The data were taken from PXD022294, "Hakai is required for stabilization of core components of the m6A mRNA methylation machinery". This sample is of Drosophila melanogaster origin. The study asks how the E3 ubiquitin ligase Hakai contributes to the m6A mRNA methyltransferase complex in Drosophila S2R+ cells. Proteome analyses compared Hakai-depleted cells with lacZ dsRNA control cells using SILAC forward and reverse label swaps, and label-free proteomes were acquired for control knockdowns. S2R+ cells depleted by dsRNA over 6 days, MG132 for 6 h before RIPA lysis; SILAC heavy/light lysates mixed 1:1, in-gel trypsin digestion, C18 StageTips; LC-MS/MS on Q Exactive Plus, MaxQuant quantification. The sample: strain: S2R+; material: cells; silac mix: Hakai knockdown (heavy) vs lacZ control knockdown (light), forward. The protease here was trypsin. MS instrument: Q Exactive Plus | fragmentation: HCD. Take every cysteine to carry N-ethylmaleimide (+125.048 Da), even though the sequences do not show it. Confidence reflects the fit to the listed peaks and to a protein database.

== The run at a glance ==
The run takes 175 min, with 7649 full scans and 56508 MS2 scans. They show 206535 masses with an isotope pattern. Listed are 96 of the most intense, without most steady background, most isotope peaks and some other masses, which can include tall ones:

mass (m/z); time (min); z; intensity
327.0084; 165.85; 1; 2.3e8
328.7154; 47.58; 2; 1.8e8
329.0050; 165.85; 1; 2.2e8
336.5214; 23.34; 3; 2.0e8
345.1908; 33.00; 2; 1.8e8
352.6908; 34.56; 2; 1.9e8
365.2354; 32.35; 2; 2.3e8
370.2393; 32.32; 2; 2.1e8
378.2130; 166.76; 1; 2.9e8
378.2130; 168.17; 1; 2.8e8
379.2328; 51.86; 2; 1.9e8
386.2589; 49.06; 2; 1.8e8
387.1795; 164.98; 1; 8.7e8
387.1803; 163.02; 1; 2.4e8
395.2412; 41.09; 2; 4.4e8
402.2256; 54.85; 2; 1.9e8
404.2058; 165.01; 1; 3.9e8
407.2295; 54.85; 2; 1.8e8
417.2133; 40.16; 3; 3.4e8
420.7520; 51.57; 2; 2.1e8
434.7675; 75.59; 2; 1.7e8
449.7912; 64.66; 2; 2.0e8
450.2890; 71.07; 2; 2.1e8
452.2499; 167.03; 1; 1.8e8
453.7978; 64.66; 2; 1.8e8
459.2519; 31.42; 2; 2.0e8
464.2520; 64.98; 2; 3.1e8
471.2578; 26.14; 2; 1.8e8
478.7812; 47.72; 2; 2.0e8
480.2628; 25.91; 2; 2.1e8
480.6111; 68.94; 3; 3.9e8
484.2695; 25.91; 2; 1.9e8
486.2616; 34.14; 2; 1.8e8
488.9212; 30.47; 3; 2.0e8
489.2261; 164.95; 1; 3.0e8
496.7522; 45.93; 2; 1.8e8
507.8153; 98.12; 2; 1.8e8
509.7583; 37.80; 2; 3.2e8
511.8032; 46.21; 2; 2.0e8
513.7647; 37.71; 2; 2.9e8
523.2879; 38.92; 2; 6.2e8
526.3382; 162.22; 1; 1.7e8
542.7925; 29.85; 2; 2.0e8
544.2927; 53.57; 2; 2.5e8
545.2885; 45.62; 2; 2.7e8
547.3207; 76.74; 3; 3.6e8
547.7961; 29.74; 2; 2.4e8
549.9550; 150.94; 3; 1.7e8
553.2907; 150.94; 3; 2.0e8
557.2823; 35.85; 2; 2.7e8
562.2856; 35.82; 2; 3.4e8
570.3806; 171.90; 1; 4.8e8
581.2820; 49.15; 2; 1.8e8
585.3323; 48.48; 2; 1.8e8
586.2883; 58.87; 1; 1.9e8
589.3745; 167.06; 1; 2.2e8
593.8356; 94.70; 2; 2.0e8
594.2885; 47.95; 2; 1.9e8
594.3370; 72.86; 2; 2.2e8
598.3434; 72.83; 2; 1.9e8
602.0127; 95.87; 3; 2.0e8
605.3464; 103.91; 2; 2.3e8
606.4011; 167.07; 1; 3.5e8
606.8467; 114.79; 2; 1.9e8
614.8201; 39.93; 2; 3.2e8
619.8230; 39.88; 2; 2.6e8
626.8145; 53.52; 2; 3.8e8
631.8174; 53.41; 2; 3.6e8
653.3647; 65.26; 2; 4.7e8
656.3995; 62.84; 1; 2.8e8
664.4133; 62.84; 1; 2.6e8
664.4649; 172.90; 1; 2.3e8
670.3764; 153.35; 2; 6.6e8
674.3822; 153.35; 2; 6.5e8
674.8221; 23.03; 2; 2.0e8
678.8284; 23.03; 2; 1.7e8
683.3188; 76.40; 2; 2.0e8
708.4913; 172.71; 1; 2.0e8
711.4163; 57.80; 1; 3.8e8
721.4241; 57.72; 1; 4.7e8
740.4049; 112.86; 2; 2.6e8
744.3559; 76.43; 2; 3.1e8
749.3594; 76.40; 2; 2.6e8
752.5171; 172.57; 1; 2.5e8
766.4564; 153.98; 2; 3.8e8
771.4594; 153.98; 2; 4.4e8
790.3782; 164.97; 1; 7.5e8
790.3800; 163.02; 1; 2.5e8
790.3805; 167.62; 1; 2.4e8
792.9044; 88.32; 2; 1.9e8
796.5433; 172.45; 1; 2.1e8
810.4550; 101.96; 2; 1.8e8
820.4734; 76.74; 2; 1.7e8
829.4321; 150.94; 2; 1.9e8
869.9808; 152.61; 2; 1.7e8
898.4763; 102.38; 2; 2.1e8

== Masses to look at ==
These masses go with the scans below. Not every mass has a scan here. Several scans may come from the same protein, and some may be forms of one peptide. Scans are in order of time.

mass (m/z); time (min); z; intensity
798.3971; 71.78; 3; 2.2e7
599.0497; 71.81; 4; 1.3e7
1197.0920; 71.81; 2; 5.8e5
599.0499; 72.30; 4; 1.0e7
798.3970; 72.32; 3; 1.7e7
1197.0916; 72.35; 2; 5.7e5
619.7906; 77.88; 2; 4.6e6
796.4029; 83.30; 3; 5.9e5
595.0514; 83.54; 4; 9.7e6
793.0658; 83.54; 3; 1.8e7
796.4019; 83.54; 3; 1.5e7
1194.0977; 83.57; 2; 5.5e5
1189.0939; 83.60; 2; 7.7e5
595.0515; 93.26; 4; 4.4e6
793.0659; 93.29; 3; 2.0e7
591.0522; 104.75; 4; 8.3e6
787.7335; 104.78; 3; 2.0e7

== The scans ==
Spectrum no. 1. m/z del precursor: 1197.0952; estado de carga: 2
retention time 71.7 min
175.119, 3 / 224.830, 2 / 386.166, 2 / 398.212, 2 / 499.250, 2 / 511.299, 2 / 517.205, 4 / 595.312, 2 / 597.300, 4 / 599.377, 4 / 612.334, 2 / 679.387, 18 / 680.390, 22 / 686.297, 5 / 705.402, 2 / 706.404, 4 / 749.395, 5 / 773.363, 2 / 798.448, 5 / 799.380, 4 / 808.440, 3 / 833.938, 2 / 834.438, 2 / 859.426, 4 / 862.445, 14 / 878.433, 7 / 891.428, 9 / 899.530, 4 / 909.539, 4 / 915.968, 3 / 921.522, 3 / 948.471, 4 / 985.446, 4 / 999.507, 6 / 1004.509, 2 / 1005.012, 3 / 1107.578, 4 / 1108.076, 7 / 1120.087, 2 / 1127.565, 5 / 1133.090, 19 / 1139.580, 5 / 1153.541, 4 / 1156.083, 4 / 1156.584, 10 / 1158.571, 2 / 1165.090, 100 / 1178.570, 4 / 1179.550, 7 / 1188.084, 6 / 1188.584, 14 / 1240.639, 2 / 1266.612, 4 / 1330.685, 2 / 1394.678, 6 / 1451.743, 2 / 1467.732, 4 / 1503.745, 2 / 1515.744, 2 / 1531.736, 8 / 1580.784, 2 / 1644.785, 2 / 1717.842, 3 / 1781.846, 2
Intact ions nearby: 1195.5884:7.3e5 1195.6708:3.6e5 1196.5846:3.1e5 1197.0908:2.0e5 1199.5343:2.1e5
Sequence: DGNVLLHEM[+15.9949]QIQHPTASM[+15.9949]IAR (99%)
Peak annotations: precursor-CH4SO(2+) 1165.090, precursor-NH3(2+) 1188.584, y_8 862.445, y_15(2+) 891.428, b_13 1531.736, b_8 878.433, y_20-CH4SO(2+)+i 1108.076, precursor-H2O(2+) 1188.084, y_9 999.507, b_12 1394.678, y_20(2+) 1139.580, y_10 1127.565, b_7 749.395, y_8-CH4SO 798.448, b_11 1266.612, y_15-CH4SO(2+) 859.426, y_20-CH4SO(2+) 1107.578, b_10 1153.541, b_13-CH4SO 1467.732, y_15-CH4SO 1717.842, y_17(2+)+i 1005.012, y_1 175.119, y_13 1515.744, b_5 499.250, y_14-CH4SO 1580.784, a_13 1503.745, b_12-CH4SO 1330.685, b_6 612.334, y_11 1240.639, y_13-CH4SO 1451.743, b_6-NH3 595.312, y_15 1781.846, b_4 386.166, y_14 1644.785, y_17(2+) 1004.509

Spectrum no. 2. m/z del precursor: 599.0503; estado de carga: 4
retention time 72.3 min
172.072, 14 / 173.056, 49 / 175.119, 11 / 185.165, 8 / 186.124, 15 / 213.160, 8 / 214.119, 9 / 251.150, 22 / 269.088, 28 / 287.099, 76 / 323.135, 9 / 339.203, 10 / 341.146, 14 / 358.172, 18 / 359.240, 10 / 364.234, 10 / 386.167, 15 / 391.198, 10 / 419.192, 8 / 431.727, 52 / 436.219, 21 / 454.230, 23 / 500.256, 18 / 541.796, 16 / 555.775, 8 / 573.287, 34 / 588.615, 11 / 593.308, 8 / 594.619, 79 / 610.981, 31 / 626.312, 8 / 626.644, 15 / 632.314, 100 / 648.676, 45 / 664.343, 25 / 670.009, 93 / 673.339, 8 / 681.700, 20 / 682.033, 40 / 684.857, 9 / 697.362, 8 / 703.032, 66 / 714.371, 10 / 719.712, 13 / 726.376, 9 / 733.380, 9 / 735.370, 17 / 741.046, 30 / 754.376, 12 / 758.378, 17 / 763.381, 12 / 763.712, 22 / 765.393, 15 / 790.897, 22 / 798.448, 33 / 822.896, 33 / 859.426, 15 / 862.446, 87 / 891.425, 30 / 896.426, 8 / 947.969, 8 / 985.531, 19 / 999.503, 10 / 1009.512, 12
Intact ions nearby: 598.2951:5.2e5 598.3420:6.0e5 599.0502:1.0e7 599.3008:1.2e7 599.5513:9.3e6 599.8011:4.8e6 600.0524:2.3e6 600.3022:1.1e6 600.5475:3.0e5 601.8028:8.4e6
The same neutral mass as scan 1, in a different charge state. Recurring here: that scan's b_4, y_1, y_8, y_9 and y_15(2+).
Sequence: DGNVLLHEM[+15.9949]QIQHPTASM[+15.9949]IAR (99%)
Peak annotations: y_16(3+) 632.314, y_17(3+) 670.009, y_8 862.446, y_15(3+) 594.619, b_3 287.099, y_18(3+) 703.032, y_8(2+) 431.727, b_2 173.056, y_14(2+) 822.896, y_8-CH4SO 798.448, y_15(2+) 891.425, y_19(3+) 741.046, b_3-H2O 269.088, y_6 664.343, int. LH 251.150, y_14-CH4SO(2+) 790.897, y_9(2+) 500.256, a_4 358.172, y_13(2+) 758.378, b_4 386.167, int. NV-CO 186.124, y_7 765.393, y_15-CH4SO(2+) 859.426, int. GN 172.072, y_1 175.119, int. LLH 364.234, y_9 999.503, y_3 359.240, int. NV 214.119, y_13-CH4SO(2+) 726.376, y_12(2+) 684.857, y_16(2+) 947.969, y_10-NH3(2+) 555.775, int. VL-CO 185.165, y_5 593.308, int. VL 213.160

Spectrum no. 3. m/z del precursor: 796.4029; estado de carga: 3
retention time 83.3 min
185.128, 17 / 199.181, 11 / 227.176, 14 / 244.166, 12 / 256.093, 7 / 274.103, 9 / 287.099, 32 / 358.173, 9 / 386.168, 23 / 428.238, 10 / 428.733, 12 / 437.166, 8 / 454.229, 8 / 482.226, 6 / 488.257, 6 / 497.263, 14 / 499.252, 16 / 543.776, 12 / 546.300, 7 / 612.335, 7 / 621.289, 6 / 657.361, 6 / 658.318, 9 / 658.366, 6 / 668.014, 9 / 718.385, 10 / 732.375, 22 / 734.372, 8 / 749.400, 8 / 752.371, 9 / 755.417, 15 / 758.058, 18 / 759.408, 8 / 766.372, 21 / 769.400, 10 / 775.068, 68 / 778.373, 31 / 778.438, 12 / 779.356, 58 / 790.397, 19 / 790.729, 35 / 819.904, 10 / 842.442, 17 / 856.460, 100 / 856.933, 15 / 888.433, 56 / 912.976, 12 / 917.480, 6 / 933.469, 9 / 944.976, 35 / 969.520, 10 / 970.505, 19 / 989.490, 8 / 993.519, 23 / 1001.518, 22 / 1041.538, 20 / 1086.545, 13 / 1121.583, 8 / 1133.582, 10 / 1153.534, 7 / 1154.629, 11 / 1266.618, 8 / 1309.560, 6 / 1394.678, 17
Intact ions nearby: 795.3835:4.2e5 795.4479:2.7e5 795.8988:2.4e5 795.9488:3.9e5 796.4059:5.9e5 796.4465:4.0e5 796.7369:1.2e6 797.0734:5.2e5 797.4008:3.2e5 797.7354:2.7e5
Compared with scan 2, the neutral mass is about 5.99 Da lighter. The peaks in common include that scan's b_3 and b_4. Moved by the same mass, divided by the ion's charge: that scan's y_6 to 658.366, y_7 to 759.408, y_8 to 856.460, y_8(2+) to 428.733, y_9 to 993.519.
Sequence: DGNVLLHEM[+15.9949]QIQHPTASMIAR[+10.0083] (99%)
Peak annotations: y_8 856.460, precursor-CH4SO(3+) 775.068, y_15(2+) 888.433, y_16(2+) 944.976, precursor-NH3(3+) 790.729, b_3 287.099, b_4 386.168, y_9 993.519, b_7-NH3 732.375, y_17(2+) 1001.518, b_13(2+) 766.372, precursor-H2O(3+) 790.397, y_20(3+) 758.058, y_1 185.128, b_12 1394.678, b_5 499.252, y_9(2+) 497.263, int. LL 227.176, y_8(2+) 428.733, y_16-CH4SO(2+) 912.976, int. LL-CO 199.181, y_17-CH4SO(2+) 969.520, y_14(2+) 819.904, a_4 358.173, y_7 759.408, y_10 1121.583, b_7 749.400, b_11 1266.618, b_6 612.335, b_10 1153.534, y_6 658.366, y_9-H2O(2+) 488.257, b_5-NH3 482.226

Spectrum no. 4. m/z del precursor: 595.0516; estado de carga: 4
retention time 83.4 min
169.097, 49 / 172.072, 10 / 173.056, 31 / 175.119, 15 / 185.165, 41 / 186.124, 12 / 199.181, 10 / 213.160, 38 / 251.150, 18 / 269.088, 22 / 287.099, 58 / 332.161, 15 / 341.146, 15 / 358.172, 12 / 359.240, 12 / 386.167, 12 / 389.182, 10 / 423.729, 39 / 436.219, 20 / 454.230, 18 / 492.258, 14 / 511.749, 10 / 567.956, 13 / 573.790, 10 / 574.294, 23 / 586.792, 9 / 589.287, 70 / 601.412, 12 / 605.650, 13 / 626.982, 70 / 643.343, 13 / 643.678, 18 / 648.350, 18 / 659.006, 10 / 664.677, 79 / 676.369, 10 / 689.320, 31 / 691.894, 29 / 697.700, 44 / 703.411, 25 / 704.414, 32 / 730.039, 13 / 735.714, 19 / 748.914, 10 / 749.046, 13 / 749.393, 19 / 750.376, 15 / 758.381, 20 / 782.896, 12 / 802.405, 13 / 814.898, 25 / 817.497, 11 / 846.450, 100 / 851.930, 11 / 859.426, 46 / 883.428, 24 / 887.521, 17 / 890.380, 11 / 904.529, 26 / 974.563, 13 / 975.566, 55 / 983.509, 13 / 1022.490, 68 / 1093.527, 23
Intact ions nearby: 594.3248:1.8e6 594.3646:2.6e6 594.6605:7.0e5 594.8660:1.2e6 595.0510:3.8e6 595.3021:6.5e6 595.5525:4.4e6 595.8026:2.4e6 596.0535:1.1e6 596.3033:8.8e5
Relative to scan 2, this peptide measures about 15.99 Da lighter. The peaks in common include scan 2's b_2, b_3, b_4, y_1 and y_3. Moved by the same mass, divided by the ion's charge: scan 2's y_6 to 648.350, y_8 to 846.450, y_8(2+) to 423.729, y_9 to 983.509, y_9(2+) to 492.258.
Sequence: DGNVLLHEM[+15.9949]QIQHPTASMIAR (99%)
Peak annotations: y_8 846.450, y_17(3+) 664.677, y_16(3+) 626.982, y_15(3+) 589.287, b_3 287.099, y_18(3+) 697.700, int. VL-CO 185.165, y_8(2+) 423.729, int. VL 213.160, b_12-NH3(2+) 689.320, b_2 173.056, b_14(2+) 814.898, y_15(2+) 883.428, b_20-NH3(2+) 1093.527, b_3-H2O 269.088, y_19(3+) 735.714, b_7 749.393, y_6 648.350, int. LH 251.150, y_13(2+) 750.376, y_1 175.119, y_9(2+) 492.258, y_9 983.509, b_4 386.167, a_4 358.172, y_3 359.240, int. GN 172.072

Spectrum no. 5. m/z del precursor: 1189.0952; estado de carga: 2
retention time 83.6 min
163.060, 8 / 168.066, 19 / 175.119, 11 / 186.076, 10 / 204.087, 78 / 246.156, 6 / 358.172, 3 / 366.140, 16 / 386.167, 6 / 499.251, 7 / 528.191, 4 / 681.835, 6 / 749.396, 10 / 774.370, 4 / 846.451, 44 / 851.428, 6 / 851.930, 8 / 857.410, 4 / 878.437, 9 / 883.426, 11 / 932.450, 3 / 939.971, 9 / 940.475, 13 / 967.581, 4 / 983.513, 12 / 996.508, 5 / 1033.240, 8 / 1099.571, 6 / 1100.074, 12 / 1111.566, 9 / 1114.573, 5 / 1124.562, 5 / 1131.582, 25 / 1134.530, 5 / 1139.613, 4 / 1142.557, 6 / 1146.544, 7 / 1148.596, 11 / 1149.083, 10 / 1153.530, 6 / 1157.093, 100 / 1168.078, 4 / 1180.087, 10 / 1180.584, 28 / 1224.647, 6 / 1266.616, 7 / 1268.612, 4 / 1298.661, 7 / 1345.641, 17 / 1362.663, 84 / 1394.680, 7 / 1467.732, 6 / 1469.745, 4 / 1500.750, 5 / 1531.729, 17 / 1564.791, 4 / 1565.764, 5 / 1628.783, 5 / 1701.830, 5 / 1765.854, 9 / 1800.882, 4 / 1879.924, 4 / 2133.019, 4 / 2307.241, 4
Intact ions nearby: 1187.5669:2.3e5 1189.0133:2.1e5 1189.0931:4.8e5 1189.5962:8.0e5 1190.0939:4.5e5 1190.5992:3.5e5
Same neutral mass as scan 4, at another charge and at about the same time. The peaks in common include that scan's b_4, b_7, y_1, y_8, y_9 and y_15(2+).
Sequence: DGNVLLHEM[+15.9949]QIQHPTASMIAR (99%)
Peak annotations: precursor-CH4SO(2+) 1157.093, y_8 846.451, precursor-NH3(2+) 1180.584, y_20(2+) 1131.582, b_13 1531.729, y_16(2+)+i 940.475, y_9 983.513, y_1 175.119, y_15(2+) 883.426, precursor-H2O(2+) 1180.087, b_7 749.396, y_15 1765.854, b_8 878.437, y_10 1111.566, y_16(2+) 939.971, y_15-CH4SO(2+)+i 851.930, b_11 1266.616, b_5 499.251, b_12 1394.680, y_2 246.156, b_13-CH4SO 1467.732, b_4 386.167, y_15-CH4SO(2+) 851.428, y_11 1224.647, b_10 1153.530, y_17(2+) 996.508, b_14 1628.783, y_14-CH4SO 1564.791, b_16 1800.882, a_4 358.172

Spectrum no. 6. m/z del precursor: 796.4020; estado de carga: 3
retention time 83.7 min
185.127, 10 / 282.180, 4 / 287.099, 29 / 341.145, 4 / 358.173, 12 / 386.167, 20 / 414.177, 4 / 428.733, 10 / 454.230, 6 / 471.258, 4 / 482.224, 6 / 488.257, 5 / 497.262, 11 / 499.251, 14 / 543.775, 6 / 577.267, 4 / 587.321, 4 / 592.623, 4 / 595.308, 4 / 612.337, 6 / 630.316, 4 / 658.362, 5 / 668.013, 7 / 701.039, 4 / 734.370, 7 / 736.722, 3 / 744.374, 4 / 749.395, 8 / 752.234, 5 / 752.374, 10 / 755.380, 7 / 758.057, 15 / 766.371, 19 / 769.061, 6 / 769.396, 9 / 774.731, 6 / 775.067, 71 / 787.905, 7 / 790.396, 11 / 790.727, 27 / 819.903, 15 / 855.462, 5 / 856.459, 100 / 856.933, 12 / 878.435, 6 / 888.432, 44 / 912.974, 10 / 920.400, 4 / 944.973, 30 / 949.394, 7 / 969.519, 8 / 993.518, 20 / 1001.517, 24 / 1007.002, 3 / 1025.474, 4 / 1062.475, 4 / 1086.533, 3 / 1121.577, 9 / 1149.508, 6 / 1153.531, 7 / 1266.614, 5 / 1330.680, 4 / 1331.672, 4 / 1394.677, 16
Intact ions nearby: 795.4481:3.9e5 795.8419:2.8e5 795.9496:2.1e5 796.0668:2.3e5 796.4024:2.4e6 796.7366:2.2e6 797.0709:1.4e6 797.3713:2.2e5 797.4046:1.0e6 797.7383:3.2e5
The same precursor as scan 3 and at about the same time. The peaks in common include scan 3's y_9, y_9(2+), y_10, y_14(2+), y_15(2+), y_16(2+), y_17(2+) and y_20(3+).
Sequence: DGNVLLHEM[+15.9949]QIQHPTASMIAR[+10.0083] (99%)
Peak annotations: y_8 856.459, precursor-CH4SO(3+) 775.067, y_15(2+) 888.432, y_16(2+) 944.973, b_3 287.099, precursor-NH3(3+) 790.727, y_17(2+) 1001.517, y_9 993.518, b_4 386.167, b_13(2+) 766.371, b_12 1394.677, y_20(3+) 758.057, y_14(2+) 819.903, b_5 499.251, a_4 358.173, precursor-H2O(3+) 790.396, y_9(2+) 497.262, y_8(2+) 428.733, y_16-CH4SO(2+) 912.974, y_1 185.127, y_10 1121.577, b_7 749.395, y_17-CH4SO(2+) 969.519, b_10 1153.531, y_14-CH4SO(2+) 787.905, y_13(2+) 755.380, b_6 612.337, b_5-NH3 482.224, b_8 878.435, y_6 658.362, b_11 1266.614, y_9-H2O(2+) 488.257, b_9 1025.474, b_10(2+) 577.267, y_18(3+) 701.039, b_6-NH3 595.308, a_5 471.258, b_12-CH4SO 1330.680, y_5 587.321

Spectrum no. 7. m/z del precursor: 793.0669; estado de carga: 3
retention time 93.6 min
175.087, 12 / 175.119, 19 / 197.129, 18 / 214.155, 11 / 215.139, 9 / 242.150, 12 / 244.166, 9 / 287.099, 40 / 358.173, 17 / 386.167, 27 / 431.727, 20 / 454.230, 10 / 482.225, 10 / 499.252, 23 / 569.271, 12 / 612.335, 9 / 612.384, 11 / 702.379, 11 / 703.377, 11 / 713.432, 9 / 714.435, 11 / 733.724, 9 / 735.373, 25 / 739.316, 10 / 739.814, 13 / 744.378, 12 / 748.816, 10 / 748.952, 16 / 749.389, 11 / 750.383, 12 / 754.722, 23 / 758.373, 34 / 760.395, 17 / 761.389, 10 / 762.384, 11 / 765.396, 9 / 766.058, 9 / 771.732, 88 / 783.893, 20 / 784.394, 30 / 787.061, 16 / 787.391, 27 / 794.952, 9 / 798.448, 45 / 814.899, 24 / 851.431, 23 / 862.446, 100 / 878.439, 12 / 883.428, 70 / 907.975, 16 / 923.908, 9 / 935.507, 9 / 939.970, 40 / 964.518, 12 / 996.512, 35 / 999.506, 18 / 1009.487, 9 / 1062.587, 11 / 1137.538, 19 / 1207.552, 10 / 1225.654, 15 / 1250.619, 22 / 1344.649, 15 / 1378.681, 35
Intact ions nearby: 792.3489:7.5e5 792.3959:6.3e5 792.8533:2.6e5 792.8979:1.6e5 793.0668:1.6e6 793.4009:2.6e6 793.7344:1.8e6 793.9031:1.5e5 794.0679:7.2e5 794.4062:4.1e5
The same neutral mass as scan 4, at another charge, but 10 min later. A modification may sit on another residue here, which would move the fragments between the two sites. Shared peaks include that scan's b_3, b_4, b_7, y_1, y_13(2+) and y_15(2+).
Sequence: DGNVLLHEMQIQHPTASM[+15.9949]IAR (99%)
Peak annotations: y_8 862.446, precursor-CH4SO(3+) 771.732, y_15(2+) 883.428, y_8-CH4SO 798.448, y_16(2+) 939.970, b_3 287.099, y_17(2+) 996.512, b_12 1378.681, b_13(2+) 758.373, b_4 386.167, precursor-NH3(3+) 787.391, y_14(2+) 814.899, y_20(3+) 754.722, b_5 499.252, y_15-CH4SO(2+) 851.431, b_11 1250.619, y_8(2+) 431.727, y_1 175.119, b_10 1137.538, y_9 999.506, a_4 358.173, y_16-CH4SO(2+) 907.975, precursor-H2O(3+) 787.061, int. QI 242.150, y_13(2+) 750.383, y_17-CH4SO(2+) 964.518, b_10(2+) 569.271, b_8 878.439, int. QI-CO 214.155, b_7 749.389, b_5-NH3 482.225, y_9-CH4SO 935.507, y_7 765.396, b_9 1009.487, b_6 612.335

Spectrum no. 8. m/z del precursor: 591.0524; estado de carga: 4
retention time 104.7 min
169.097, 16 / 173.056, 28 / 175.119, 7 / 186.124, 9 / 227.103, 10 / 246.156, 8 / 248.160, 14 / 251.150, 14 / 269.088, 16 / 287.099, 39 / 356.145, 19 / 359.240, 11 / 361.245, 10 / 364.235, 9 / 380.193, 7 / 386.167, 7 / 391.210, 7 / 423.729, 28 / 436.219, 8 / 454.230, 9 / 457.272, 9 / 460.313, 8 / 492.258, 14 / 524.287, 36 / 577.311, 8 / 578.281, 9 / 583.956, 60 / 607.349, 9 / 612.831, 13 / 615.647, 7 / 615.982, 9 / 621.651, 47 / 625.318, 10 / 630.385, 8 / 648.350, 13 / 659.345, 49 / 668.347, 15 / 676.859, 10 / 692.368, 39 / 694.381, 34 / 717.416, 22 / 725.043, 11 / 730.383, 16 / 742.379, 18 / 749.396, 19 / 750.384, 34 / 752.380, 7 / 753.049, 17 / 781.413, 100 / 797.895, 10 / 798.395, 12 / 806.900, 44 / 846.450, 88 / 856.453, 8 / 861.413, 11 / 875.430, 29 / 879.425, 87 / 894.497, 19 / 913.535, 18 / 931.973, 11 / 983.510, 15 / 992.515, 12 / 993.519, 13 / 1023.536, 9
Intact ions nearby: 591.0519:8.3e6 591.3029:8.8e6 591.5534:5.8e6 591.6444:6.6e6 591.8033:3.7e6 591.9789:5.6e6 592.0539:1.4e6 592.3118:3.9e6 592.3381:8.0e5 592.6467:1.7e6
Compared with scan 5, the neutral mass is about 16.00 Da lighter. Shared peaks include scan 5's b_4, b_7, y_1, y_2, y_8 and y_9. Shifted by that mass, divided by the ion's charge: that scan's y_15(2+) to 875.430, y_16(2+) to 931.973.
Sequence: DGNVLLHEMQIQHPTASMIAR (99%)
Peak annotations: y_8 846.450, y_15(3+) 583.956, y_17(3+) 659.345, y_16(3+) 621.651, b_14(2+) 806.900, y_18(3+) 692.368, b_3 287.099, y_15(2+) 875.430, b_2 173.056, y_8(2+) 423.729, b_7 749.396, y_13(2+) 742.379, b_3-H2O 269.088, y_19(3+) 730.383, y_9 983.510, y_12-NH3(2+) 668.347, y_9(2+) 492.258, int. LH 251.150, y_11(2+) 612.831, y_6 648.350, b_14-H2O(2+)+i 798.395, b_8-NH3 861.413, y_16(2+) 931.973, y_3 359.240, b_14-H2O(2+) 797.895, y_12(2+) 676.859, int. LLH 364.235, y_5 577.311, y_2 246.156, y_1 175.119, int. LHE 380.193, b_4 386.167
Further peaks fit a co-eluting peptide: KTFFPEEISSM[+15.9949]VLTK (3+), giving y_2 248.160, y_3 361.245, y_4 460.313, b_4 524.287, y_5 607.349, y_6 694.381, b_6 750.384, y_7 781.413, b_7 879.425, y_8 894.497, b_8 992.515, y_9 1023.536

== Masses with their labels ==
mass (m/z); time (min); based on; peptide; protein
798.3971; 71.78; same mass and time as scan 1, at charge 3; DGNVLLHEM[+15.9949]QIQHPTASM[+15.9949]IAR; CCT6
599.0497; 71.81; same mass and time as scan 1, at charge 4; DGNVLLHEM[+15.9949]QIQHPTASM[+15.9949]IAR; CCT6
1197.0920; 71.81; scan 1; DGNVLLHEM[+15.9949]QIQHPTASM[+15.9949]IAR; CCT6
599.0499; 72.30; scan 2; DGNVLLHEM[+15.9949]QIQHPTASM[+15.9949]IAR; CCT6
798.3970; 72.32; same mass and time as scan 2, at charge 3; DGNVLLHEM[+15.9949]QIQHPTASM[+15.9949]IAR; CCT6
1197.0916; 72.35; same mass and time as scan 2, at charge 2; DGNVLLHEM[+15.9949]QIQHPTASM[+15.9949]IAR; CCT6
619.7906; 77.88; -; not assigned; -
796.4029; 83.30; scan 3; DGNVLLHEM[+15.9949]QIQHPTASMIAR[+10.0083]; CCT6
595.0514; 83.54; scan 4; DGNVLLHEM[+15.9949]QIQHPTASMIAR; CCT6
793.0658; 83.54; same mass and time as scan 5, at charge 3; DGNVLLHEM[+15.9949]QIQHPTASMIAR; CCT6
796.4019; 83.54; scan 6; DGNVLLHEM[+15.9949]QIQHPTASMIAR[+10.0083]; CCT6
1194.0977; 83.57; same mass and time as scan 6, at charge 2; DGNVLLHEM[+15.9949]QIQHPTASMIAR[+10.0083]; CCT6
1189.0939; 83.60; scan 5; DGNVLLHEM[+15.9949]QIQHPTASMIAR; CCT6
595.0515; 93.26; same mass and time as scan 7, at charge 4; DGNVLLHEMQIQHPTASM[+15.9949]IAR; CCT6
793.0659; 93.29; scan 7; DGNVLLHEMQIQHPTASM[+15.9949]IAR; CCT6
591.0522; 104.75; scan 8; DGNVLLHEMQIQHPTASMIAR; CCT6
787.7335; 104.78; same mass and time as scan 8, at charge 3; DGNVLLHEMQIQHPTASMIAR; CCT6